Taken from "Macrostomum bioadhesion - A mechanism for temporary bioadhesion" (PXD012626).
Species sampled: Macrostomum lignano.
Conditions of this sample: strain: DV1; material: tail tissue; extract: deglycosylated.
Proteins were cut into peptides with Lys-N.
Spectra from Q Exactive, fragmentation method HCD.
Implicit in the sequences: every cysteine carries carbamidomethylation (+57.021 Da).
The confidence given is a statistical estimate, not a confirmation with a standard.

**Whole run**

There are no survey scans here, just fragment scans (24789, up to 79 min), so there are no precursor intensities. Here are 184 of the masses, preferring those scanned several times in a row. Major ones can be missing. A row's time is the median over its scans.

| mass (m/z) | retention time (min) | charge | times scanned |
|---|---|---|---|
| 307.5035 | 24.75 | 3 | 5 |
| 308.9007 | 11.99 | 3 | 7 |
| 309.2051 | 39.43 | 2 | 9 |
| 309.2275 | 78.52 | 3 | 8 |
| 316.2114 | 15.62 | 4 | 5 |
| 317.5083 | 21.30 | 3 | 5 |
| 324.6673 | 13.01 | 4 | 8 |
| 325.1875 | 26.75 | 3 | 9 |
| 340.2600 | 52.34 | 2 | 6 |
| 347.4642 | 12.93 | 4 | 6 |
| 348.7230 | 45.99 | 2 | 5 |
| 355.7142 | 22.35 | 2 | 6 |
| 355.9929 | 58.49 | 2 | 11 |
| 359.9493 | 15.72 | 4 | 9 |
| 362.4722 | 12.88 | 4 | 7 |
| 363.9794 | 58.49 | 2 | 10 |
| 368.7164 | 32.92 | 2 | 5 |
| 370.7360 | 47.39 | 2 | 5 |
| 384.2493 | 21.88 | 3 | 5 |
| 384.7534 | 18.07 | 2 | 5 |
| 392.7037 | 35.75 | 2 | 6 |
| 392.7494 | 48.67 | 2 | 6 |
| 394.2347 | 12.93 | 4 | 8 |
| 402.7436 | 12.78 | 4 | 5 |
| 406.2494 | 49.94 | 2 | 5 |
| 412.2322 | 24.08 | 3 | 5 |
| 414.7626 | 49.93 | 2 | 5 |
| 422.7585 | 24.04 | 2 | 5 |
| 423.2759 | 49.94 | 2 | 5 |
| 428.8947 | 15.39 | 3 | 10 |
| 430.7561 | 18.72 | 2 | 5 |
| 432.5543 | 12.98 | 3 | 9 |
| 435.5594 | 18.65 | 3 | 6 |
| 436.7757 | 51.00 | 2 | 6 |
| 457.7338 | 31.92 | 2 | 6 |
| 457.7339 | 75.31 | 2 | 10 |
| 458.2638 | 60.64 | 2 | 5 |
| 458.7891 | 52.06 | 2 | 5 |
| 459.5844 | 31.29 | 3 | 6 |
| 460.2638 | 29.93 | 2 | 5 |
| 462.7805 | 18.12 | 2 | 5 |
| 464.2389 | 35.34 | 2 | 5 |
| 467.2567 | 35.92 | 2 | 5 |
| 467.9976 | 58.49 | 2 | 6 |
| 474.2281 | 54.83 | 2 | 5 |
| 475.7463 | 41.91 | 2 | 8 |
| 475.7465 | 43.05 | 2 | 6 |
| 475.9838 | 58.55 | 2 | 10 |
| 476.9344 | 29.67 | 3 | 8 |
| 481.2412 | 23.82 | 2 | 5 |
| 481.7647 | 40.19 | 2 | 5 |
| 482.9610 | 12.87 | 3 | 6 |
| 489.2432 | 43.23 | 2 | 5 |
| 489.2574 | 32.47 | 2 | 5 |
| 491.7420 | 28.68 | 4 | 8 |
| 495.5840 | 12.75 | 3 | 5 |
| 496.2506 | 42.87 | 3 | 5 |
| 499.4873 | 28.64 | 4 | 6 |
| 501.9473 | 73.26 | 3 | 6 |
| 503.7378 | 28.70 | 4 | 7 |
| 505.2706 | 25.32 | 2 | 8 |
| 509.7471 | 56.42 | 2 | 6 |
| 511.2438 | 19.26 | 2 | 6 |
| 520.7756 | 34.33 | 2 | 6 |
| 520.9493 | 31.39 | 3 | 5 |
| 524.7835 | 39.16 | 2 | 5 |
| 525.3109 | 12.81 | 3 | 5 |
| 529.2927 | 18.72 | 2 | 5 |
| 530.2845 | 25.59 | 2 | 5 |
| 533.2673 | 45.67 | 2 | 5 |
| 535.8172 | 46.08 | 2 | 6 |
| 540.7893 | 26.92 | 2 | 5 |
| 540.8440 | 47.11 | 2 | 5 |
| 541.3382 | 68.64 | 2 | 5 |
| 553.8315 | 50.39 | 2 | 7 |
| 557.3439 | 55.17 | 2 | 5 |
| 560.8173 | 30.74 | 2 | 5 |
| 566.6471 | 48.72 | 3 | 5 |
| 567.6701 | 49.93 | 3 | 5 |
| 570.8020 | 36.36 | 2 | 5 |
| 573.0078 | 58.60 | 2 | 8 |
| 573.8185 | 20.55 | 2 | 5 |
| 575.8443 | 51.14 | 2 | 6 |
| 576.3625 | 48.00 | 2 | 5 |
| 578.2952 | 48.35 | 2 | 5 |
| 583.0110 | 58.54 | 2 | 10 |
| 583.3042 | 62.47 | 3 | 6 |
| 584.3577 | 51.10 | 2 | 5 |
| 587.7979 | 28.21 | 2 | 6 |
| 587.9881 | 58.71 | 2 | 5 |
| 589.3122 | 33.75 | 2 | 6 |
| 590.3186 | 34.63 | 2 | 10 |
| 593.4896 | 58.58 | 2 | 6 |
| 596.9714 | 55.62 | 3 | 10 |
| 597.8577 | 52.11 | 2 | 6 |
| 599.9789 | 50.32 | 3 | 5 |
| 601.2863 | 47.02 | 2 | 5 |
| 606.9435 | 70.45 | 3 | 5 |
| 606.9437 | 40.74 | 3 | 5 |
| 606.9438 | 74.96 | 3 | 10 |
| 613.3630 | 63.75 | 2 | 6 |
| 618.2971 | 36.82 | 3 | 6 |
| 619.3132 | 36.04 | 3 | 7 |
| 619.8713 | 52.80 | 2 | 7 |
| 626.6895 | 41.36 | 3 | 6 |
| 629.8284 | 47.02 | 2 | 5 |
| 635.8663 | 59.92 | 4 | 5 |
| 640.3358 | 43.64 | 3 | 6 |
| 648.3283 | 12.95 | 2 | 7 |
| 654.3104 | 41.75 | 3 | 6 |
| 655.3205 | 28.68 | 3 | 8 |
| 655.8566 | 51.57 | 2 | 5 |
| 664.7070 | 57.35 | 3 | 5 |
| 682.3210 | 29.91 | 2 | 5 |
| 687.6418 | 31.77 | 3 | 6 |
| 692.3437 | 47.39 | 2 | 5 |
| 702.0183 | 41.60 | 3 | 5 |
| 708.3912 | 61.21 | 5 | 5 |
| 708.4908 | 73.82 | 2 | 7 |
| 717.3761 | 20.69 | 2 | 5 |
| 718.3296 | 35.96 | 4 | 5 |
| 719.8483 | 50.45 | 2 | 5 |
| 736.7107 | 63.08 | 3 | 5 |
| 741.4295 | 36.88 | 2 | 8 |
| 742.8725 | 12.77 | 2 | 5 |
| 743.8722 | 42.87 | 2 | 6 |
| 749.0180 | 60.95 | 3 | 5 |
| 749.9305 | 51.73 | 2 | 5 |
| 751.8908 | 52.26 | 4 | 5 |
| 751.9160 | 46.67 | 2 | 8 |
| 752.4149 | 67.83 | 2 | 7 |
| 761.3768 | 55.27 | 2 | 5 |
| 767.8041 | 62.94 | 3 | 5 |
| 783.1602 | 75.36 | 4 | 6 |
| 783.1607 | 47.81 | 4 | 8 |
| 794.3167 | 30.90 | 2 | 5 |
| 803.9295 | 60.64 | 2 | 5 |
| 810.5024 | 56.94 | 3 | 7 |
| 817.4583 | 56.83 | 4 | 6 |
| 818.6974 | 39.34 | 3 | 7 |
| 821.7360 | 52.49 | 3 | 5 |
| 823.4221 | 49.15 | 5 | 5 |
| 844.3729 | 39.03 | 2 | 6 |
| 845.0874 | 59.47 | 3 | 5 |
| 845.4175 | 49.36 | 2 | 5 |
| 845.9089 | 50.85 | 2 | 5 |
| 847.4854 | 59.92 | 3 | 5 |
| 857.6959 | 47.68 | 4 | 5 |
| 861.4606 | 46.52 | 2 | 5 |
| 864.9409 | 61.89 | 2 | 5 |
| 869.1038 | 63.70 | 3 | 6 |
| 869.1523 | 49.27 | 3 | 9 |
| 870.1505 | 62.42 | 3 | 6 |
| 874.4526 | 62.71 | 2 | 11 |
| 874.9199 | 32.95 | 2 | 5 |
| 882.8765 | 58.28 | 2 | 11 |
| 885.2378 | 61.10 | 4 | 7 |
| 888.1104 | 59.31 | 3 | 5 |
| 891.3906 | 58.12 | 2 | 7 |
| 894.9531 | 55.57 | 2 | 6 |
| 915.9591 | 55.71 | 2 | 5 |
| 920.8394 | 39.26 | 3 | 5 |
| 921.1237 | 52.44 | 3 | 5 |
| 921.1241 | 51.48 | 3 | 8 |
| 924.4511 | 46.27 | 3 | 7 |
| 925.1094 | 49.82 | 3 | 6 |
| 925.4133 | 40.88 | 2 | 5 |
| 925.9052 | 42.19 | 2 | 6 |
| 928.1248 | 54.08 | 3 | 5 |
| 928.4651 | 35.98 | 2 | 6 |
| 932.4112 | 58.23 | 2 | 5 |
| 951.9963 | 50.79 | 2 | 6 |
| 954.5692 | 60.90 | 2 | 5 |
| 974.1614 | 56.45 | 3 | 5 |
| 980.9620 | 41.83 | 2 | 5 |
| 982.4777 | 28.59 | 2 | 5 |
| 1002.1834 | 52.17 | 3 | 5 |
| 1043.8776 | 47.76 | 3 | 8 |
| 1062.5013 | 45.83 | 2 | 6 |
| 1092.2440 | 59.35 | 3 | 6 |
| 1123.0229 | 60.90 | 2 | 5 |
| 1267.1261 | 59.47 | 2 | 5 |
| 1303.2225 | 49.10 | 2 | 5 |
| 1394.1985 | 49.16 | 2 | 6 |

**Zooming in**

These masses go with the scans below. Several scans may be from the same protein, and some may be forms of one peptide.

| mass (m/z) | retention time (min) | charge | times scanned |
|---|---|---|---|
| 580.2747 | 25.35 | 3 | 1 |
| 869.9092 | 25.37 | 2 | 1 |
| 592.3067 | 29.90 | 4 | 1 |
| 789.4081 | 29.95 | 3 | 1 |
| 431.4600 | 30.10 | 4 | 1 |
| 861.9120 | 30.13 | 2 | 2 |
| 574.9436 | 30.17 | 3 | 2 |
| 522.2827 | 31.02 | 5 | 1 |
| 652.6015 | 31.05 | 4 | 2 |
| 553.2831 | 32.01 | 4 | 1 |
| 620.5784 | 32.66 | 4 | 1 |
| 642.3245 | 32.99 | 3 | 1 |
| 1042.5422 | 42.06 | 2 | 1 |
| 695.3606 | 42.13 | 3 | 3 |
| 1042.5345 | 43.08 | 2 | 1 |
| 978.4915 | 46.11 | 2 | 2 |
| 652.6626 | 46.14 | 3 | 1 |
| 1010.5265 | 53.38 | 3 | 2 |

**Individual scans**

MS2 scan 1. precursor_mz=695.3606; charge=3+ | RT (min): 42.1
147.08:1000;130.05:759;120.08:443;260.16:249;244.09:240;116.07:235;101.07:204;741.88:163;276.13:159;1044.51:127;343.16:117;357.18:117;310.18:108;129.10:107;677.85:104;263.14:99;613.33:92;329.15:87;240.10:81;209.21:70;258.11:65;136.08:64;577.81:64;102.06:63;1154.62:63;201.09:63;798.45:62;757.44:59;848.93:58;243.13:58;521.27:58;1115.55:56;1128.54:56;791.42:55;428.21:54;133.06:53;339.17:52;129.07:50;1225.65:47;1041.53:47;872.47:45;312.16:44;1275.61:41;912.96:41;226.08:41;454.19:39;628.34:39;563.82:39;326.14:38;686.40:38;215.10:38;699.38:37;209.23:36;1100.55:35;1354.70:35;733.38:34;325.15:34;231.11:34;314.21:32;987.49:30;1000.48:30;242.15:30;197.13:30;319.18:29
Marked peaks:
101.07 → imm Q
102.06 → imm E
129.07 → y1-H2O
129.10 → b2^2
130.05 → y1-NH3
147.08 → y1
201.09 → int AE
215.10 → int VD
240.10 → int EQ-H2O
242.15 → y2-H2O
243.13 → y2-NH3
244.09 → int QD
258.11 → int EQ
260.16 → y2
325.15 → int VNE-H2O
329.15 → int AEQ
339.17 → int NEL-H2O
343.16 → int VNE
357.18 → int NEL
428.21 → int NELA
521.27 → b9^2
577.81 → b10^2
613.33 → b11^2
628.34 → b5
677.85 → b12^2
699.38 → b6
741.88 → b13^2
791.42 → b14^2
798.45 → b7
848.93 → b15^2
912.96 → b16^2
1041.53 → b9
1154.62 → b10
1225.65 → b11
1354.70 → b12
Possible identities:
1) KKQQDAVNELAEQVDQLQ (high)
Protein: Paramyosin (A0A1I8JI03)

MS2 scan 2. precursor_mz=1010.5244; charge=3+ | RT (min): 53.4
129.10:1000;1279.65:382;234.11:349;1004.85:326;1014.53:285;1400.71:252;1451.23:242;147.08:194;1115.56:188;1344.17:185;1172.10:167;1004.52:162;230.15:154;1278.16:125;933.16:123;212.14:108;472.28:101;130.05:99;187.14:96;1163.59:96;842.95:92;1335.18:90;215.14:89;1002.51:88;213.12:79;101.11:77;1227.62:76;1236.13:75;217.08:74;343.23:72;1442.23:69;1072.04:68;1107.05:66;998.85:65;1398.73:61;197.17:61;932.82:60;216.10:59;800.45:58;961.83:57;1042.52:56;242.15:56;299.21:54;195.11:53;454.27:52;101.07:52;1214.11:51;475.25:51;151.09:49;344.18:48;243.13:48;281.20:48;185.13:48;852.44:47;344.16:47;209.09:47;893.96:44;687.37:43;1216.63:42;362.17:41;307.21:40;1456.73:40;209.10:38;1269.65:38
Marked peaks:
101.07 → imm Q
101.11 → a1
130.05 → y1-NH3
147.08 → y1
187.14 → int TL-CO
212.14 → b2-H2O
213.12 → b2-NH3
215.14 → int TL
216.10 → y2-H2O
217.08 → y2-NH3
230.15 → b2
234.11 → y2
242.15 → int QL
243.13 → int LE
343.23 → b3
344.16 → y3-H2O
344.18 → int TLE
362.17 → y3
454.27 → b4-H2O
472.28 → b4
475.25 → y4
687.37 → b6
800.45 → b7
842.95 → b15^2
893.96 → y16^2
1002.51 → b9
1004.52 → precursor-H2O^3
1004.85 → precursor-NH3^3
1014.53 → y18^2
1072.04 → y19^2
1107.05 → y20-NH3^2
1115.56 → y20^2
1163.59 → y21-NH3^2
1172.10 → y21^2
1216.63 → y11
1227.62 → y22-NH3^2
1236.13 → y22^2
1269.65 → b23-NH3^2
1278.16 → b23^2
1279.65 → y23^2
1344.17 → y24^2
1398.73 → b25^2
1400.71 → y25^2
1442.23 → b26^2
1451.23 → y26^2
Possible identities:
1) KTLESQLSDLQGRLDEATRQIGDLQSQ (high)
Protein: Paramyosin (A0A1I8JI03)

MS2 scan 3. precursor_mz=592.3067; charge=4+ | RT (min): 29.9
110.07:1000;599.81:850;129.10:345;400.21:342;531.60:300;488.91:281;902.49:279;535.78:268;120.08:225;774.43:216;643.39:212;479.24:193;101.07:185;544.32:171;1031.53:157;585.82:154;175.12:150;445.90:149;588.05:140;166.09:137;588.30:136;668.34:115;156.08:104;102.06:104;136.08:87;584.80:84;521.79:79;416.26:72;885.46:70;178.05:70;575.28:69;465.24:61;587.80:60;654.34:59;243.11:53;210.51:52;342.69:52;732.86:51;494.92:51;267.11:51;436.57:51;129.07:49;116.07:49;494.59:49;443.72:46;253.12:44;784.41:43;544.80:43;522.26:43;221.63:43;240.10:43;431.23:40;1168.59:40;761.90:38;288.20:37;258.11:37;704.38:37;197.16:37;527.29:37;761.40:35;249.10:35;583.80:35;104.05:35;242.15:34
Marked peaks:
101.07 → imm Q
102.06 → imm E
104.05 → imm M
110.07 → imm H
175.12 → y1
221.63 → b3^2
240.10 → int EQ-H2O
242.15 → int LQ
249.10 → int HE-H2O
258.11 → int EQ
267.11 → int HE
288.20 → y2
342.69 → b5^2
400.21 → b6^2
416.26 → y3
443.72 → b7^2
445.90 → b11^3
479.24 → b8^2
488.91 → b12^3
527.29 → y4-NH3
531.60 → b13^3
535.78 → b9^2
544.32 → y4
575.28 → b14^3
584.80 → y9^2
587.80 → precursor-H2O^4
588.05 → precursor-NH3^4
588.30 → precursor-NH3^4 iso1
599.81 → b10^2
643.39 → y5
668.34 → b11^2
732.86 → b12^2
774.43 → y6
784.41 → y13^2
885.46 → y7-NH3
902.49 → y7
1031.53 → y8
1168.59 → y9
Possible identities:
1) RREIEDSALQHEQMVQQLR (high)
Protein: Paramyosin (A0A1I8JI03)

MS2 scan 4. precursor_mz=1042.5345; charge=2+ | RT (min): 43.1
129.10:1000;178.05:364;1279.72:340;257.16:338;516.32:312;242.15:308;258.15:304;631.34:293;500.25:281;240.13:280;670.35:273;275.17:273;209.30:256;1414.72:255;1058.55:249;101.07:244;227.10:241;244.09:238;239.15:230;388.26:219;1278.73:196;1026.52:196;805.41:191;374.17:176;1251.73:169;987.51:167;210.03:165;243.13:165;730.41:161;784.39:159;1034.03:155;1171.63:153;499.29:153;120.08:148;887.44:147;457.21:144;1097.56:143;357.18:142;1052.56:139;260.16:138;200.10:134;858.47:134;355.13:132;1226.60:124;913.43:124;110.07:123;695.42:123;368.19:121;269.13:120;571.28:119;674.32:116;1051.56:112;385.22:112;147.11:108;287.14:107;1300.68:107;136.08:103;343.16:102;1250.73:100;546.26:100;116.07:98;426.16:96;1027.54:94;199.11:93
Marked peaks:
101.07 → imm Q
129.10 → y1-H2O
147.11 → y1
239.15 → b2-H2O
240.13 → b2-NH3
242.15 → int QL
243.13 → int EL
244.09 → int QD
257.16 → b2
258.15 → y2-NH3
275.17 → y2
343.16 → int VNE
357.18 → int NEL
368.19 → b3-NH3
385.22 → b3
388.26 → y3
499.29 → y4-NH3
500.25 → b4
516.32 → y4
571.28 → b5
631.34 → y5
670.35 → b6
730.41 → y6
784.39 → b7
858.47 → y7
913.43 → b8
987.51 → y8
1026.52 → b9
1034.03 → precursor-NH3^2
1058.55 → y9
1097.56 → b10
1171.63 → y10
1226.60 → b11
1300.68 → y11
1414.72 → y12
Possible identities:
1) KQQDAVNELAEQVDQLQK (high)
Protein: Paramyosin (A0A1I8JI03)

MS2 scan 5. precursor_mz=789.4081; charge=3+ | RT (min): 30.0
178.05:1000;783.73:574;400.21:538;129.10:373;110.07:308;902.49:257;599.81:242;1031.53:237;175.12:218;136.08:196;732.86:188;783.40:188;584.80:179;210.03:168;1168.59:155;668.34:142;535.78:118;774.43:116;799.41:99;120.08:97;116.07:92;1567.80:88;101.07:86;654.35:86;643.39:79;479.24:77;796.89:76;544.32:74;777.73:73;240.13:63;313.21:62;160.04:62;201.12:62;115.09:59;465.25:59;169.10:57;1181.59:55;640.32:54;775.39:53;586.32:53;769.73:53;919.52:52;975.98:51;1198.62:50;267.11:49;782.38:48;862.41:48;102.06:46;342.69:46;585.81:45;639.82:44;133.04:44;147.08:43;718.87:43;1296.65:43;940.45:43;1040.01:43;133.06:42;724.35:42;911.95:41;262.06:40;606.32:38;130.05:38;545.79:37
The same neutral mass as scan 3, at another charge and at about the same time. Recurring here: that scan's y1, y4, y5, y6, y7, y8, y9 and y9^2.
Marked peaks:
101.07 → imm Q
102.06 → imm E
110.07 → imm H
175.12 → y1
267.11 → int HE
313.21 → b2
342.69 → b5^2
400.21 → b6^2
479.24 → b8^2
535.78 → b9^2
544.32 → y4
584.80 → y9^2
599.81 → b10^2
639.82 → y10-H2O^2
640.32 → y10-NH3^2
643.39 → y5
668.34 → b11^2
724.35 → b12-NH3^2
732.86 → b12^2
774.43 → y6
782.38 → b6-NH3
783.40 → precursor-H2O^3
783.73 → precursor-NH3^3
796.89 → b13^2
799.41 → b6
862.41 → b14^2
902.49 → y7
911.95 → b15^2
940.45 → b8-NH3
975.98 → b16^2
1031.53 → y8
1040.01 → b17^2
1168.59 → y9
1181.59 → b10-NH3
1198.62 → b10
1296.65 → y10
1567.80 → y13
Possible identities:
1) RREIEDSALQHEQMVQQLR (high)
Protein: Paramyosin (A0A1I8JI03)

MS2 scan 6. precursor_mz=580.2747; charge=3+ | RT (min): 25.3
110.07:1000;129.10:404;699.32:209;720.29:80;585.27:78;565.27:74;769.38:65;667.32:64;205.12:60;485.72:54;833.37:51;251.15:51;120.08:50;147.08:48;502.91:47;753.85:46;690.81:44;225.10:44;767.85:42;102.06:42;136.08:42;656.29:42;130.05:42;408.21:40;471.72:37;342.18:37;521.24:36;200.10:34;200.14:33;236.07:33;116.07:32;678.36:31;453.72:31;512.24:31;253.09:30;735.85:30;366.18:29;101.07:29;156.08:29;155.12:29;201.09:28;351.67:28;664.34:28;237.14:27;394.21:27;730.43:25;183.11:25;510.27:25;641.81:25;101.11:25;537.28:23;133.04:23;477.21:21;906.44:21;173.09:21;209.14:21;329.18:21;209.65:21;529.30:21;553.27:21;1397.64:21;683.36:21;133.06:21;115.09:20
Marked peaks:
101.07 → imm Q
101.11 → a1
102.06 → imm E
110.07 → imm H
173.09 → int AE-CO
183.11 → b2-NH3
200.10 → int AQ
200.14 → b2
201.09 → int AE
205.12 → y2
209.14 → int HV-CO
225.10 → int DH-CO
237.14 → int HV
251.15 → int LH
253.09 → int DH
329.18 → b3
342.18 → y3
366.18 → int DLH
453.72 → y8^2
477.21 → b8-NH3^2
485.72 → b8^2
510.27 → y9^2
512.24 → b9-H2O^2
521.24 → b9^2
585.27 → b10^2
641.81 → b11^2
656.29 → b6-CH4SO
690.81 → b12-NH3^2
699.32 → b12^2
720.29 → b6
767.85 → b13^2
769.38 → y7
833.37 → b7
906.44 → y8
1397.64 → b12
Possible identities:
1) KAEM[Oxidation]EDLHAQLDHVS (high)
Protein: Paramyosin (A0A1I8JI03)

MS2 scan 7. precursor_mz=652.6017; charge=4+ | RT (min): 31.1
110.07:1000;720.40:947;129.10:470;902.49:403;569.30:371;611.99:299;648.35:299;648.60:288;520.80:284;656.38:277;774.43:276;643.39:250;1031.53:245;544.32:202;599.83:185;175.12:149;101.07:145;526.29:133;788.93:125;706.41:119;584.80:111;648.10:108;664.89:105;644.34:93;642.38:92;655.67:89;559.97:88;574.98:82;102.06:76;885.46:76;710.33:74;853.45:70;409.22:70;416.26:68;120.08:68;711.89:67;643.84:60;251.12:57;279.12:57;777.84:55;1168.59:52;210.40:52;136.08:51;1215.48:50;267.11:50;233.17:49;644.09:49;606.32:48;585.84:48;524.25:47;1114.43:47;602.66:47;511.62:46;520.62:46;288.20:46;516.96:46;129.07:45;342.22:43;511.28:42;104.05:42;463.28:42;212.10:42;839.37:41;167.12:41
Against scan 5, the neutral mass is about 241.18 Da heavier. The peaks in common include that scan's y1, y4, y5, y6, y7, y8, y9 and y9^2. Moved by the same mass, divided by the ion's charge: that scan's b5^2 to 463.28 (b7^2 here), b6^2 to 520.80 (b8^2 here), b8^2 to 599.83 (b10^2 here), b9^2 to 656.38 (b11^2 here), b10^2 to 720.40 (b12^2 here).
Marked peaks:
101.07 → imm Q
102.06 → imm E
104.05 → imm M
110.07 → imm H
175.12 → y1
267.11 → int HE
288.20 → y2
342.22 → b5^2
416.26 → y3
463.28 → b7^2
520.80 → b8^2
526.29 → b13^3
544.32 → y4
569.30 → b14^3
584.80 → y9^2
599.83 → b10^2
611.99 → b15^3
643.39 → y5
648.10 → precursor-H2O^4
648.35 → precursor-NH3^4
648.60 → precursor-NH3^4 iso1
655.67 → b16^3
656.38 → b11^2
711.89 → b12-NH3^2
720.40 → b12^2
774.43 → y6
788.93 → b13^2
853.45 → b14^2
885.46 → y7-NH3
902.49 → y7
1031.53 → y8
1168.59 → y9
Possible identities:
1) KLRREIEDSALQHEQMVQQLR (high)
Protein: Paramyosin (A0A1I8JI03)

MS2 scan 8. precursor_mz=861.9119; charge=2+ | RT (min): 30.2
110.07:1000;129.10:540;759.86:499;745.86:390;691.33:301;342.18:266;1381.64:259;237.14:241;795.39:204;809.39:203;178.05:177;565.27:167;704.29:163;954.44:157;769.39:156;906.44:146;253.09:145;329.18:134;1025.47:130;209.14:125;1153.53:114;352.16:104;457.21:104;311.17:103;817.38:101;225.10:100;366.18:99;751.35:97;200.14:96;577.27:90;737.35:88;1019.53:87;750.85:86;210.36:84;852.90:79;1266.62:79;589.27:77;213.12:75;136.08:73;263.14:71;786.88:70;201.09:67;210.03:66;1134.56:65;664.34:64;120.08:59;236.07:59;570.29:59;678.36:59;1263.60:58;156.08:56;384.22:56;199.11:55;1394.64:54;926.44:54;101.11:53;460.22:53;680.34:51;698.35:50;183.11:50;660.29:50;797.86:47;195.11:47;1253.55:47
Relative to scan 6, this peptide measures about 15.99 Da lighter. Recurring here: that scan's b2, b3, y3, y7 and y8. Moved by the same mass, divided by the ion's charge: that scan's b6 to 704.29, b7 to 817.38, b10^2 to 577.27, b12 to 1381.64, b12^2 to 691.33.
Marked peaks:
101.11 → a1
110.07 → imm H
183.11 → b2-NH3
200.14 → b2
201.09 → int AE
209.14 → int HV-CO
225.10 → int DH-CO
237.14 → int HV
253.09 → int DH
311.17 → b3-H2O
329.18 → b3
342.18 → y3
352.16 → int DHV
366.18 → int DLH
457.21 → y4
460.22 → b4
570.29 → y5
577.27 → b10^2
589.27 → b5
680.34 → y6-H2O
691.33 → b12^2
698.35 → y6
704.29 → b6
750.85 → b13-H2O^2
751.35 → b13-NH3^2
759.86 → b13^2
769.39 → y7
797.86 → y14^2
809.39 → b14^2
817.38 → b7
852.90 → precursor-H2O^2
906.44 → y8
926.44 → a8
954.44 → b8
1019.53 → y9
1025.47 → b9
1134.56 → y10
1153.53 → b10
1263.60 → y11
1266.62 → b11
1381.64 → b12
1394.64 → y12
Possible identities:
1) KAEMEDLHAQLDHVS (high)
Protein: Paramyosin (A0A1I8JI03)

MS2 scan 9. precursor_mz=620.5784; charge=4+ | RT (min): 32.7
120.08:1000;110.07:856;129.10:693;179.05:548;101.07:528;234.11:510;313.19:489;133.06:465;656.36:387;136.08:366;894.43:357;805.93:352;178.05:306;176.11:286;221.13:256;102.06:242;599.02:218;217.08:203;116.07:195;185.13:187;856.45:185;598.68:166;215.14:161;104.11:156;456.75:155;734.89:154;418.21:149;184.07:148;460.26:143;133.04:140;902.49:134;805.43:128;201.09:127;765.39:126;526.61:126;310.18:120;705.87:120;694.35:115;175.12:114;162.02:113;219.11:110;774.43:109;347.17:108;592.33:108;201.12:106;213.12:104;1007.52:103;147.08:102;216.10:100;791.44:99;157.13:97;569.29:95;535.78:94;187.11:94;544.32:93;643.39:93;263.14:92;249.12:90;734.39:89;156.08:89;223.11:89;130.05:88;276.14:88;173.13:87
Compared with scan 5, the neutral mass is about 113.08 Da heavier. The peaks in common include scan 5's y1, y4, y5, y6 and y7. Shifted by that mass, divided by the ion's charge: scan 5's b6^2 to 456.75 (b7^2 here), b8^2 to 535.78 (b9^2 here), b9^2 to 592.33 (b10^2 here), b10^2 to 656.36 (b11^2 here).
Marked peaks:
101.07 → imm Q
102.06 → imm E
110.07 → imm H
175.12 → y1
456.75 → b7^2
526.61 → b13^3
535.78 → b9^2
544.32 → y4
569.29 → b14^3
592.33 → b10^2
643.39 → y5
656.36 → b11^2
774.43 → y6
902.49 → y7
Possible identities:
1) LRREIEDSALQHEQMVQQLR (fairly high)
Protein: Paramyosin (A0A1I8JI03)

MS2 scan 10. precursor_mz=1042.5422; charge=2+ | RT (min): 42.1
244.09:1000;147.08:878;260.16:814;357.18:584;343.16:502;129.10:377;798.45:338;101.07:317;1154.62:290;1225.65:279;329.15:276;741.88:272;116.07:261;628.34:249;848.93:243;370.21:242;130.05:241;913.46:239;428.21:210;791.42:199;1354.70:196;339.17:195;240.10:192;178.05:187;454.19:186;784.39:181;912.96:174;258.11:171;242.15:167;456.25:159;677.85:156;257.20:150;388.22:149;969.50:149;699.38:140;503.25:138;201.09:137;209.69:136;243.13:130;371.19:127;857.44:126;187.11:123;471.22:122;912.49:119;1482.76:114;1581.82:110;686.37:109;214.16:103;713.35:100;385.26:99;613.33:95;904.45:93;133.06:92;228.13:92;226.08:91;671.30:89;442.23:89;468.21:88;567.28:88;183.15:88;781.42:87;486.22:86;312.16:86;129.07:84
Same neutral mass as scan 1, at another charge and at about the same time. Shared peaks include that scan's b12, b12^2, b13^2, b14^2, b15^2, b16^2, y1 and y2.
Marked peaks:
101.07 → imm Q
129.07 → y1-H2O
130.05 → y1-NH3
147.08 → y1
201.09 → int AE
228.13 → int QV
240.10 → int EQ-H2O
242.15 → y2-H2O
243.13 → y2-NH3
244.09 → int QD
257.20 → b2
258.11 → int EQ
260.16 → y2
329.15 → int AEQ
339.17 → int NEL-H2O
343.16 → int VNE
357.18 → int NEL
370.21 → y3-H2O
371.19 → y3-NH3
385.26 → b3
388.22 → y3
428.21 → int NELA
442.23 → int LAEQ
456.25 → int VNEL
471.22 → int QVDQ
486.22 → y4-NH3
503.25 → y4
613.33 → b11^2
628.34 → b5
677.85 → b12^2
699.38 → b6
713.35 → y6-NH3
741.88 → b13^2
781.42 → b7-NH3
791.42 → b14^2
798.45 → b7
848.93 → b15^2
904.45 → b16-NH3^2
912.49 → b8
912.96 → b16^2
913.46 → b16^2 iso1
969.50 → b17^2
1154.62 → b10
1225.65 → b11
1354.70 → b12
1482.76 → b13
1581.82 → b14
Possible identities:
1) KKQQDAVNELAEQVDQLQ (high)
Protein: Paramyosin (A0A1I8JI03)

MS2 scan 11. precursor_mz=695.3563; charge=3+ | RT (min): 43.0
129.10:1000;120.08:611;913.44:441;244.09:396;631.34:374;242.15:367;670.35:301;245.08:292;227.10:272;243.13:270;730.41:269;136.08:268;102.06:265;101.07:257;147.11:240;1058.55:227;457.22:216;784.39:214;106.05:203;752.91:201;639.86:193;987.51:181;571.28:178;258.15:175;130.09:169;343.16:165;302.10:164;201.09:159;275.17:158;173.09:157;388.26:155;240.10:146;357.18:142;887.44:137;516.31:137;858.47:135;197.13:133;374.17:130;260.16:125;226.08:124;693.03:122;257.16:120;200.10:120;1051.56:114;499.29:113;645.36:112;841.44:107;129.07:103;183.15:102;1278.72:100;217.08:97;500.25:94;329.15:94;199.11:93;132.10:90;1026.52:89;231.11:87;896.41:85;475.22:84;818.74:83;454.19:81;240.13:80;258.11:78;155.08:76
Same neutral mass as scan 4, at another charge and at about the same time. Recurring here: scan 4's y2, y3, y4, y5, y6, y7, y8 and y9.
Marked peaks:
101.07 → imm Q
102.06 → imm E
129.10 → y1-H2O
130.09 → y1-NH3
147.11 → y1
240.13 → b2-NH3
257.16 → b2
258.15 → y2-NH3
275.17 → y2
329.15 → int AEQ
343.16 → int VNE
357.18 → int NEL
388.26 → y3
457.22 → b8^2
499.29 → y4-NH3
500.25 → b4
516.31 → y4
571.28 → b5
631.34 → y5
670.35 → b6
730.41 → y6
784.39 → b7
841.44 → y7-NH3
858.47 → y7
896.41 → b8-NH3
913.44 → b8
987.51 → y8
1026.52 → b9
1058.55 → y9
Possible identities:
1) KQQDAVNELAEQVDQLQK (fairly high)
Protein: Paramyosin (A0A1I8JI03)

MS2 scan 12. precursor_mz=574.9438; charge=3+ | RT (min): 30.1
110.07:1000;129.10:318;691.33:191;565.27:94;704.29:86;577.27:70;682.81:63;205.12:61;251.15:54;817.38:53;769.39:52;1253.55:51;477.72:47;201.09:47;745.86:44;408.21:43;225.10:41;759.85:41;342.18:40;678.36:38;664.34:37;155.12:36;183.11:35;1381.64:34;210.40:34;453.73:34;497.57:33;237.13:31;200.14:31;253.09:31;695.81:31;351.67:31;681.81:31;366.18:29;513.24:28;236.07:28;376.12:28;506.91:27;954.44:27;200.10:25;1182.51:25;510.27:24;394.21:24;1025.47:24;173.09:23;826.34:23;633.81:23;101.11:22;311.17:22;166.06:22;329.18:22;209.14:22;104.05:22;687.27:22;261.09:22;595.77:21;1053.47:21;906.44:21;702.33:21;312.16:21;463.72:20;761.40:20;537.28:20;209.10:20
Same neutral mass as scan 8, in a different charge state and at about the same time. Recurring here: scan 8's b9, b10^2, b12, b12^2, b13^2, y3, y7 and y8.
Marked peaks:
101.11 → a1
104.05 → imm M
110.07 → imm H
173.09 → int AE-CO
183.11 → b2-NH3
200.10 → int AQ
200.14 → b2
201.09 → int AE
205.12 → y2
209.10 → int HA
209.14 → int HV-CO
225.10 → int DH-CO
237.13 → int HV
251.15 → int LH
253.09 → int DH
261.09 → int EM
311.17 → b3-H2O
312.16 → b3-NH3
329.18 → b3
342.18 → y3
366.18 → int DLH
376.12 → int MED
453.73 → y8^2
477.72 → b8^2
510.27 → y9^2
513.24 → b9^2
577.27 → b10^2
633.81 → b11^2
682.81 → b12-NH3^2
687.27 → b6-NH3
691.33 → b12^2
704.29 → b6
759.85 → b13^2
769.39 → y7
817.38 → b7
906.44 → y8
954.44 → b8
1025.47 → b9
1381.64 → b12
Possible identities:
1) KAEMEDLHAQLDHVS (high)
Protein: Paramyosin (A0A1I8JI03)

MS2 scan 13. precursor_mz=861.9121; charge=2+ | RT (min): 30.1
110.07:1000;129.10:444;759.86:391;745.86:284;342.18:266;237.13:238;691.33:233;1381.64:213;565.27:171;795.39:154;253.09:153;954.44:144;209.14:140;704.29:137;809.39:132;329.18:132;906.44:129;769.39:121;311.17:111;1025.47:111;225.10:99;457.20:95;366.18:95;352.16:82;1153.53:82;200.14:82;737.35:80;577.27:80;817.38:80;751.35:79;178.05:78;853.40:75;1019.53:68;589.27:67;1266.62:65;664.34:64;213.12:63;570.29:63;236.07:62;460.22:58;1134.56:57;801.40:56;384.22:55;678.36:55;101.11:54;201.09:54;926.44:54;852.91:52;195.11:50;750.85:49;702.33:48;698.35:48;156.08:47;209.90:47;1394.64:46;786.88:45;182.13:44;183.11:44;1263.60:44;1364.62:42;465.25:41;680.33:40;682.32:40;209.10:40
Same neutral mass as scan 12, at another charge and at about the same time. Recurring here: scan 12's b9, b10^2, b12, b12^2, b13^2, y3, y7 and y8.
Marked peaks:
101.11 → a1
110.07 → imm H
182.13 → b2-H2O
183.11 → b2-NH3
200.14 → b2
201.09 → int AE
209.10 → int HA
209.14 → int HV-CO
225.10 → int DH-CO
237.13 → int HV
253.09 → int DH
311.17 → b3-H2O
329.18 → b3
342.18 → y3
352.16 → int DHV
366.18 → int DLH
457.20 → y4
460.22 → b4
465.25 → int LDHV
570.29 → y5
577.27 → b10^2
589.27 → b5
680.33 → y6-H2O
682.32 → b12-H2O^2
691.33 → b12^2
698.35 → y6
704.29 → b6
750.85 → b13-H2O^2
751.35 → b13-NH3^2
759.86 → b13^2
769.39 → y7
809.39 → b14^2
817.38 → b7
852.91 → precursor-H2O^2
853.40 → precursor-NH3^2
906.44 → y8
926.44 → a8
954.44 → b8
1019.53 → y9
1025.47 → b9
1134.56 → y10
1153.53 → b10
1263.60 → y11
1266.62 → b11
1364.62 → b12-NH3
1381.64 → b12
1394.64 → y12
Possible identities:
1) KAEMEDLHAQLDHVS (high)
Protein: Paramyosin (A0A1I8JI03)

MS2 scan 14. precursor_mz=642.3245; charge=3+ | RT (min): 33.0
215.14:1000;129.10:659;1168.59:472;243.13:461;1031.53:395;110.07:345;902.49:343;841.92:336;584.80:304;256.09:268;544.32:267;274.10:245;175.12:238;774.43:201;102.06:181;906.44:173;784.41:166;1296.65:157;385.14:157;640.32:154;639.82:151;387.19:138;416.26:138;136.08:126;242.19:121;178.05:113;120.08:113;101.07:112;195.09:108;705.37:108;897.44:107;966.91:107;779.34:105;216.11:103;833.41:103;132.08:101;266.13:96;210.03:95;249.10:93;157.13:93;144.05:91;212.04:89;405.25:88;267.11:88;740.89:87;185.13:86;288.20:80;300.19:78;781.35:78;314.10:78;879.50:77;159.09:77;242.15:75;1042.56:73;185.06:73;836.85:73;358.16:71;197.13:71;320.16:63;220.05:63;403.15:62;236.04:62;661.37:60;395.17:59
Compared with scan 3, the neutral mass is about 441.25 Da lighter. Shared peaks include scan 3's y3, y4, y6, y7, y8, y9, y9^2 and y13^2.
Marked peaks:
101.07 → imm Q
102.06 → imm E
110.07 → imm H
157.13 → int AL-CO
175.12 → y1
185.13 → int AL
215.14 → a2
242.15 → int LQ
243.13 → b2
249.10 → int HE-H2O
256.09 → int DSA-H2O
266.13 → int QH
267.11 → int HE
274.10 → int DSA
288.20 → y2
358.16 → b3
387.19 → int DSAL
395.17 → int QHE
403.15 → int EDSA
416.26 → y3
544.32 → y4
584.80 → y9^2
639.82 → y10-H2O^2
640.32 → y10-NH3^2
705.37 → y11^2
740.89 → y12^2
774.43 → y6
784.41 → y13^2
833.41 → y14-NH3^2
841.92 → y14^2
897.44 → y15-H2O^2
902.49 → y7
906.44 → y15^2
1031.53 → y8
1168.59 → y9
1296.65 → y10
Possible identities:
1) IEDSALQHEQMVQQLR (high)
Protein: Paramyosin (A0A1I8JI03)

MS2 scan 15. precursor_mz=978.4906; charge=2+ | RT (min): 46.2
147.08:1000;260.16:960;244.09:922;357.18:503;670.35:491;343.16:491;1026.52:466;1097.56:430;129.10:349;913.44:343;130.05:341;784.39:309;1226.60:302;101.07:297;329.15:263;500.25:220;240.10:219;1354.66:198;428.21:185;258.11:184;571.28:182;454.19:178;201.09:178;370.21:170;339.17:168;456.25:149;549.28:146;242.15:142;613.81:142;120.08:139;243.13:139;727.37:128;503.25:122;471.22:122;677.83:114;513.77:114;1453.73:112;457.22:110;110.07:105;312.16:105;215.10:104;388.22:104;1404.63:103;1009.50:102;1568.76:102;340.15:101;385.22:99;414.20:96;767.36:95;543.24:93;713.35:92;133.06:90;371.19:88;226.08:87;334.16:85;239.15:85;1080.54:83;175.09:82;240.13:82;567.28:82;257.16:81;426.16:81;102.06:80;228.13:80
Against scan 11, the neutral mass is about 128.08 Da lighter. Recurring here: that scan's b2, b4, b5, b6, b7, b8, b8^2 and b9.
Marked peaks:
101.07 → imm Q
102.06 → imm E
130.05 → y1-NH3
147.08 → y1
201.09 → int AE
215.10 → int VD
228.13 → int QV
239.15 → b2-H2O
240.10 → int EQ-H2O
240.13 → b2-NH3
242.15 → y2-H2O
243.13 → y2-NH3
244.09 → int QD
257.16 → b2
258.11 → int EQ
260.16 → y2
329.15 → int AEQ
339.17 → int NEL-H2O
343.16 → int VNE
357.18 → int NEL
370.21 → y3-H2O
371.19 → y3-NH3
385.22 → b3
388.22 → y3
414.20 → int QDAV
428.21 → int NELA
456.25 → int VNEL
457.22 → b8^2
471.22 → int QVDQ
500.25 → b4
503.25 → y4
513.77 → b9^2
549.28 → b10^2
571.28 → b5
613.81 → b11^2
670.35 → b6
677.83 → b12^2
713.35 → y6-NH3
727.37 → b13^2
767.36 → b7-NH3
784.39 → b7
913.44 → b8
1009.50 → b9-NH3
1026.52 → b9
1080.54 → b10-NH3
1097.56 → b10
1226.60 → b11
1354.66 → b12
1453.73 → b13
1568.76 → b14
Possible identities:
1) KQQDAVNELAEQVDQLQ (high)
Protein: Paramyosin (A0A1I8JI03)

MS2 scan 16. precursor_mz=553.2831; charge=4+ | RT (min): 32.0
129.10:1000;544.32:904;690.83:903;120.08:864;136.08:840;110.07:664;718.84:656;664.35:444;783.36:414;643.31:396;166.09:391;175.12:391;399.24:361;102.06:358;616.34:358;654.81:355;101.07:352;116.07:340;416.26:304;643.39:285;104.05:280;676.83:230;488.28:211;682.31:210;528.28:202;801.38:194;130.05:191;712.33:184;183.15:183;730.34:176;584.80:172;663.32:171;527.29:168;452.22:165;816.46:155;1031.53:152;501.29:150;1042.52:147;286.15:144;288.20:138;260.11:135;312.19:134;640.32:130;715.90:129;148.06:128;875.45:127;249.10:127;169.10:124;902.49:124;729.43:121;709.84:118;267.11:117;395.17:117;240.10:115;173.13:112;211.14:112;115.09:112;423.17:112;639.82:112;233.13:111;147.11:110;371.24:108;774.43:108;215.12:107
Relative to scan 3, the neutral mass is about 156.09 Da lighter. Recurring here: scan 3's y2, y3, y4, y5, y6, y7, y8 and y9^2. Shifted by that mass, divided by the ion's charge: that scan's b12^2 to 654.81 (b11^2 here).
Marked peaks:
101.07 → imm Q
102.06 → imm E
104.05 → imm M
110.07 → imm H
175.12 → y1
249.10 → int HE-H2O
260.11 → int QM
267.11 → int HE
286.15 → b2
288.20 → y2
371.24 → a3
395.17 → int QHE
399.24 → b3
416.26 → y3
527.29 → y4-NH3
528.28 → b4
544.32 → y4
584.80 → y9^2
639.82 → y10-H2O^2
640.32 → y10-NH3^2
643.31 → b5
643.39 → y5
654.81 → b11^2
709.84 → b12-H2O^2
712.33 → b6-H2O
718.84 → b12^2
730.34 → b6
774.43 → y6
783.36 → b7-H2O
801.38 → b7
902.49 → y7
1031.53 → y8
1042.52 → b9
Possible identities:
1) REIEDSALQHEQMVQQLR (high)
Protein: Paramyosin (A0A1I8JI03)

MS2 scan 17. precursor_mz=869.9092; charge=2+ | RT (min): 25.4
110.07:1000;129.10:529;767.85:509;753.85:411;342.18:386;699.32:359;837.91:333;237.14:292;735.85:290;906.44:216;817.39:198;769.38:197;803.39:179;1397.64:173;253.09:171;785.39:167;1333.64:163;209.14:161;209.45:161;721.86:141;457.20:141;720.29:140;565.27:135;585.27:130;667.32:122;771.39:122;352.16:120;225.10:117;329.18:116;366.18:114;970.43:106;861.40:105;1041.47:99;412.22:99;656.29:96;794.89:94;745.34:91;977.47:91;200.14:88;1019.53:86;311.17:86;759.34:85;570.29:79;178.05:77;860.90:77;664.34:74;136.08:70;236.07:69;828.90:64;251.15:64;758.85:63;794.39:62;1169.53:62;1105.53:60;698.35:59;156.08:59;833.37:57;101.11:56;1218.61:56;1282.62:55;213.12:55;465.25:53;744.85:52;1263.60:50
The same neutral mass as scan 6, at another charge and at about the same time. The peaks in common include scan 6's b7, b10^2, b12, b12^2, b13^2, y3, y7 and y8.
Marked peaks:
101.11 → a1
110.07 → imm H
200.14 → b2
209.14 → int HV-CO
225.10 → int DH-CO
237.14 → int HV
251.15 → int LH
253.09 → int DH
311.17 → b3-H2O
329.18 → b3
342.18 → y3
352.16 → int DHV
366.18 → int DLH
412.22 → b4-CH4SO
457.20 → y4
465.25 → int LDHV
570.29 → y5
585.27 → b10^2
656.29 → b6-CH4SO
698.35 → y6
699.32 → b12^2
720.29 → b6
758.85 → b13-H2O^2
759.34 → b13-NH3^2
767.85 → b13^2
769.38 → y7
817.39 → b14^2
833.37 → b7
837.91 → precursor-CH4SO^2
860.90 → precursor-H2O^2
861.40 → precursor-H2O^2 iso1
906.44 → y8
970.43 → b8
977.47 → b9-CH4SO
1019.53 → y9
1041.47 → b9
1105.53 → b10-CH4SO
1169.53 → b10
1218.61 → b11-CH4SO
1263.60 → y11
1282.62 → b11
1333.64 → b12-CH4SO
1397.64 → b12
Possible identities:
1) KAEM[Oxidation]EDLHAQLDHVS (high)
Protein: Paramyosin (A0A1I8JI03)

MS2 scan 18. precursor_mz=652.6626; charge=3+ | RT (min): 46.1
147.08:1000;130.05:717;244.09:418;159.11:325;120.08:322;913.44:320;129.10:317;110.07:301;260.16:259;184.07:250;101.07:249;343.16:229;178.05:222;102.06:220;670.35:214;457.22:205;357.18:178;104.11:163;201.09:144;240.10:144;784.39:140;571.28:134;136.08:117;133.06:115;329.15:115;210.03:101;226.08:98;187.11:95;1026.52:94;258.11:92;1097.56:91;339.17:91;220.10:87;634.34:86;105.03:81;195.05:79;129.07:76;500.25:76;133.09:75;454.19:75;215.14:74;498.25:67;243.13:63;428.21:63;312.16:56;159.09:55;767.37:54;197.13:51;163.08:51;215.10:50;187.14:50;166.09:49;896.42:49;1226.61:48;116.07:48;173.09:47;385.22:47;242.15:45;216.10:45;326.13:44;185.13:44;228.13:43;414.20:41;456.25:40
Same neutral mass as scan 15, at another charge and at about the same time. The peaks in common include that scan's b7, b8, b8^2, b9, b10, b11, y1 and y2.
Marked peaks:
101.07 → imm Q
102.06 → imm E
129.07 → y1-H2O
130.05 → y1-NH3
147.08 → y1
242.15 → y2-H2O
243.13 → y2-NH3
260.16 → y2
329.15 → int AEQ
339.17 → int NEL-H2O
343.16 → int VNE
357.18 → int NEL
385.22 → b3
414.20 → int QDAV
428.21 → int NELA
456.25 → int VNEL
457.22 → b8^2
500.25 → b4
571.28 → b5
670.35 → b6
767.37 → b7-NH3
784.39 → b7
896.42 → b8-NH3
913.44 → b8
1026.52 → b9
1097.56 → b10
1226.61 → b11
Possible identities:
1) KQQDAVNELAEQVDQLQ (high)
Protein: Paramyosin (A0A1I8JI03)

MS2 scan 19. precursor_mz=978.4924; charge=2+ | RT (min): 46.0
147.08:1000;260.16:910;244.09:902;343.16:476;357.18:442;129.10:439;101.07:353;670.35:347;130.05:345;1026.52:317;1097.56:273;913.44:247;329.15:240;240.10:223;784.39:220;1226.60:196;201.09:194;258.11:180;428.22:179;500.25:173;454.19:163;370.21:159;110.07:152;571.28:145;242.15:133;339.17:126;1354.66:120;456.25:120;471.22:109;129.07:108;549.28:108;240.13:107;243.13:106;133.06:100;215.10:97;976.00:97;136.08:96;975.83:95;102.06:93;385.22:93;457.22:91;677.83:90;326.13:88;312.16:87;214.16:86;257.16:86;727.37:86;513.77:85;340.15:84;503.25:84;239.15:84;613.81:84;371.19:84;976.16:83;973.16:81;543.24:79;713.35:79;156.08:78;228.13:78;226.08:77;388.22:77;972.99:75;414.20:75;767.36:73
Same precursor as scan 15 and at about the same time. Shared peaks include scan 15's b11^2, b12, b12^2, b13^2, y1, y2, y3 and y4.
Marked peaks:
101.07 → imm Q
102.06 → imm E
129.07 → y1-H2O
130.05 → y1-NH3
147.08 → y1
201.09 → int AE
215.10 → int VD
228.13 → int QV
239.15 → b2-H2O
240.10 → int EQ-H2O
240.13 → b2-NH3
242.15 → y2-H2O
243.13 → y2-NH3
244.09 → int QD
257.16 → b2
258.11 → int EQ
260.16 → y2
329.15 → int AEQ
339.17 → int NEL-H2O
343.16 → int VNE
357.18 → int NEL
370.21 → y3-H2O
371.19 → y3-NH3
385.22 → b3
388.22 → y3
414.20 → int QDAV
428.22 → int NELA
456.25 → int VNEL
457.22 → b8^2
471.22 → int QVDQ
500.25 → b4
503.25 → y4
513.77 → b9^2
549.28 → b10^2
571.28 → b5
613.81 → b11^2
670.35 → b6
677.83 → b12^2
713.35 → y6-NH3
727.37 → b13^2
767.36 → b7-NH3
784.39 → b7
913.44 → b8
1026.52 → b9
1097.56 → b10
1226.60 → b11
1354.66 → b12
Possible identities:
1) KQQDAVNELAEQVDQLQ (high)
Protein: Paramyosin (A0A1I8JI03)

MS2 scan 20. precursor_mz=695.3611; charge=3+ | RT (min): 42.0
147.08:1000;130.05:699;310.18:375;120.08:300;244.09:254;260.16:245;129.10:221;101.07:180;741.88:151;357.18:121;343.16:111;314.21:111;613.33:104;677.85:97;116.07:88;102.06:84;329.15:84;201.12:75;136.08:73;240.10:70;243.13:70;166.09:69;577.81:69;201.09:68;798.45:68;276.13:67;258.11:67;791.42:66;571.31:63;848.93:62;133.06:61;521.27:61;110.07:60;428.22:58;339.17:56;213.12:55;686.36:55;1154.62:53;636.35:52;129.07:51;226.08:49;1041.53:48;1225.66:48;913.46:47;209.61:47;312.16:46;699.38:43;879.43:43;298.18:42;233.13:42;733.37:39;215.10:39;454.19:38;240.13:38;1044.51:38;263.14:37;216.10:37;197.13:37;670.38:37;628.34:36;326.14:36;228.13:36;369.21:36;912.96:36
Same precursor as scan 1 and at about the same time. The peaks in common include scan 1's b11^2, b12^2, b13^2, b14^2, b15^2, b16^2, y1 and y2.
Marked peaks:
101.07 → imm Q
102.06 → imm E
129.07 → y1-H2O
129.10 → b2^2
130.05 → y1-NH3
147.08 → y1
201.09 → int AE
215.10 → int VD
216.10 → int QD-CO
228.13 → int QV
240.10 → int EQ-H2O
243.13 → y2-NH3
244.09 → int QD
258.11 → int EQ
260.16 → y2
329.15 → int AEQ
339.17 → int NEL-H2O
343.16 → int VNE
357.18 → int NEL
428.22 → int NELA
521.27 → b9^2
577.81 → b10^2
613.33 → b11^2
628.34 → b5
677.85 → b12^2
699.38 → b6
733.37 → b13-NH3^2
741.88 → b13^2
791.42 → b14^2
798.45 → b7
848.93 → b15^2
912.96 → b16^2
913.46 → b16^2 iso1
1041.53 → b9
1154.62 → b10
1225.66 → b11
Possible identities:
1) KKQQDAVNELAEQVDQLQ (high)
Protein: Paramyosin (A0A1I8JI03)
Probably co-isolated: KEEIAVTGSGCFREMSLNESRVQF, charge 4, m/z 694.34; its peaks: y1 166.09, b5 571.31, y5 636.35, b6 670.38, y7 879.43

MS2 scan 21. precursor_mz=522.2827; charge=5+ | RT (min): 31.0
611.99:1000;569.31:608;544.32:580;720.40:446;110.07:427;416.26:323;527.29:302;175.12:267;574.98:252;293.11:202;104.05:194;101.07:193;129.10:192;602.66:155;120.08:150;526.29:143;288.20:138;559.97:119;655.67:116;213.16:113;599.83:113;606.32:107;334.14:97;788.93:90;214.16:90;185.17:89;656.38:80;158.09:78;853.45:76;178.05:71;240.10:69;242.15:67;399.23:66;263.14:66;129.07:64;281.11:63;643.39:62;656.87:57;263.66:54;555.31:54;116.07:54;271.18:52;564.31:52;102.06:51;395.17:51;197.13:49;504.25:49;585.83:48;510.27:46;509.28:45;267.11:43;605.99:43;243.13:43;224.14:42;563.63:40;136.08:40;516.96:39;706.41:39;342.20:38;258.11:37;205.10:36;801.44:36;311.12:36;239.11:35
The same neutral mass as scan 7, in a different charge state and at about the same time. The peaks in common include that scan's b14^3, b15^3, b16^3, y1, y2, y3, y4 and y5.
Marked peaks:
101.07 → imm Q
102.06 → imm E
104.05 → imm M
110.07 → imm H
158.09 → y1-NH3
175.12 → y1
214.16 → int LQ-CO
239.11 → int HE-CO
240.10 → int EQ-H2O
242.15 → int LQ
243.13 → int EI
258.11 → int EQ
267.11 → int HE
271.18 → y2-NH3
288.20 → y2
395.17 → int QHE
399.23 → y3-NH3
416.26 → y3
526.29 → b13^3
527.29 → y4-NH3
544.32 → y4
555.31 → b9-H2O^2
564.31 → b9^2
569.31 → b14^3
599.83 → b10^2
611.99 → b15^3
643.39 → y5
655.67 → b16^3
720.40 → b12^2
788.93 → b13^2
853.45 → b14^2
Possible identities:
1) KLRREIEDSALQHEQMVQQLR (high)
Protein: Paramyosin (A0A1I8JI03)

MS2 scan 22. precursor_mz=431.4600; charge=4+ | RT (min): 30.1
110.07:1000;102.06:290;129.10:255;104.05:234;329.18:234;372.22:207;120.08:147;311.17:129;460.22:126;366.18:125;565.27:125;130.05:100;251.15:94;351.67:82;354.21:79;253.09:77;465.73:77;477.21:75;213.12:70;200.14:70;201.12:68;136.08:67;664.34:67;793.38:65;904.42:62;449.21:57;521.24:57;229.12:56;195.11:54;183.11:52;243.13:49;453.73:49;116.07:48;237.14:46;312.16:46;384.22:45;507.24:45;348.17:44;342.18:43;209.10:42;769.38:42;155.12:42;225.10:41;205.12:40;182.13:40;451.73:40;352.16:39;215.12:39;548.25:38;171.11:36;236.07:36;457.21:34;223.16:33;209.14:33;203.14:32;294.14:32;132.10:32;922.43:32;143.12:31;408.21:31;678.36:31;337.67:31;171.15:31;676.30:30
The same neutral mass as scan 13, in a different charge state and at about the same time. Shared peaks include that scan's b2, b3, b4, y3, y4 and y7.
Marked peaks:
102.06 → imm E
104.05 → imm M
110.07 → imm H
182.13 → b2-H2O
183.11 → b2-NH3
200.14 → b2
205.12 → y2
311.17 → b3-H2O
312.16 → b3-NH3
329.18 → b3
342.18 → y3
352.16 → int DHV
366.18 → int DLH
453.73 → y8^2
457.21 → y4
460.22 → b4
769.38 → y7
Possible identities:
1) KAEMEDLHAQLDHVS (high)
Protein: Paramyosin (A0A1I8JI03)

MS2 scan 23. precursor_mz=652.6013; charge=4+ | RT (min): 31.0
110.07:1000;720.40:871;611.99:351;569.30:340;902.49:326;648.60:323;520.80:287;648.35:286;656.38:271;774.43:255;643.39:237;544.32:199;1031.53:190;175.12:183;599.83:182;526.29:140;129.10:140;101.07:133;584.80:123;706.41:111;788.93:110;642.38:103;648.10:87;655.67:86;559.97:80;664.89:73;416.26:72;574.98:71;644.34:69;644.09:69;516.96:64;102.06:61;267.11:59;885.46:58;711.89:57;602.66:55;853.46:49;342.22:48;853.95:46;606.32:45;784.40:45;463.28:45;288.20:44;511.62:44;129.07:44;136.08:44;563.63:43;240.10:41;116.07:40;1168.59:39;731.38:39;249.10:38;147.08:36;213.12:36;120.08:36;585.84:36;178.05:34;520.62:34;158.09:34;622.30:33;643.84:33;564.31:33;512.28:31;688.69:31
Same neutral mass as scan 21, at another charge and at about the same time. Recurring here: that scan's b14^3, b15^3, b16^3, y1, y2, y3, y4 and y5.
Marked peaks:
101.07 → imm Q
102.06 → imm E
110.07 → imm H
158.09 → y1-NH3
175.12 → y1
249.10 → int HE-H2O
267.11 → int HE
288.20 → y2
342.22 → b5^2
416.26 → y3
463.28 → b7^2
512.28 → b8-NH3^2
520.80 → b8^2
526.29 → b13^3
544.32 → y4
564.31 → b9^2
569.30 → b14^3
584.80 → y9^2
599.83 → b10^2
611.99 → b15^3
643.39 → y5
648.10 → precursor-H2O^4
648.35 → precursor-NH3^4
648.60 → precursor-NH3^4 iso1
655.67 → b16^3
656.38 → b11^2
688.69 → b17^3
711.89 → b12-NH3^2
720.40 → b12^2
731.38 → b18^3
774.43 → y6
784.40 → y13^2
788.93 → b13^2
885.46 → y7-NH3
902.49 → y7
1031.53 → y8
1168.59 → y9
Possible identities:
1) KLRREIEDSALQHEQMVQQLR (high)
Protein: Paramyosin (A0A1I8JI03)

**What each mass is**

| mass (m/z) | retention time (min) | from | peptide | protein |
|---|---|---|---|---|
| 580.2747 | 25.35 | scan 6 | KAEM[Oxidation]EDLHAQLDHVS | Paramyosin (A0A1I8JI03) |
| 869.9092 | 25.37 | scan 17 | KAEM[Oxidation]EDLHAQLDHVS | Paramyosin (A0A1I8JI03) |
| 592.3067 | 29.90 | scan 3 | RREIEDSALQHEQMVQQLR | Paramyosin (A0A1I8JI03) |
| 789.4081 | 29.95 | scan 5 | RREIEDSALQHEQMVQQLR | Paramyosin (A0A1I8JI03) |
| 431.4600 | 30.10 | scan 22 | KAEMEDLHAQLDHVS | Paramyosin (A0A1I8JI03) |
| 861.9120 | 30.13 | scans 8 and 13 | KAEMEDLHAQLDHVS | Paramyosin (A0A1I8JI03) |
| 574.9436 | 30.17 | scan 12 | KAEMEDLHAQLDHVS | Paramyosin (A0A1I8JI03) |
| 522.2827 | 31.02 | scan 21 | KLRREIEDSALQHEQMVQQLR | Paramyosin (A0A1I8JI03) |
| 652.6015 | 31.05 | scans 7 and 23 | KLRREIEDSALQHEQMVQQLR | Paramyosin (A0A1I8JI03) |
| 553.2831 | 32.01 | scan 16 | REIEDSALQHEQMVQQLR | Paramyosin (A0A1I8JI03) |
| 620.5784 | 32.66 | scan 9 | LRREIEDSALQHEQMVQQLR | Paramyosin (A0A1I8JI03) |
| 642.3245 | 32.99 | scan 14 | IEDSALQHEQMVQQLR | Paramyosin (A0A1I8JI03) |
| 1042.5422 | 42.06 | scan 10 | KKQQDAVNELAEQVDQLQ | Paramyosin (A0A1I8JI03) |
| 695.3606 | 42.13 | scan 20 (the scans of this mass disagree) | KKQQDAVNELAEQVDQLQ | Paramyosin (A0A1I8JI03) |
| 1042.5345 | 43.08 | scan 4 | KQQDAVNELAEQVDQLQK | Paramyosin (A0A1I8JI03) |
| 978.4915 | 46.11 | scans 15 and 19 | KQQDAVNELAEQVDQLQ | Paramyosin (A0A1I8JI03) |
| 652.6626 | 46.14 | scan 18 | KQQDAVNELAEQVDQLQ | Paramyosin (A0A1I8JI03) |
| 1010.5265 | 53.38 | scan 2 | KTLESQLSDLQGRLDEATRQIGDLQSQ | Paramyosin (A0A1I8JI03) |

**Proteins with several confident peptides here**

- Scans 1, 2, 3, 4, 5, 6, 7, 8, 9, 10, 11, 12, 13, 14, 15, 16, 17, 18, 19, 20, 21, 22 and 23: 10 peptides of Paramyosin (A0A1I8JI03). These scans cover residues 1199-1238, 1251-1265 and 1276-1302 of its 1988 residues.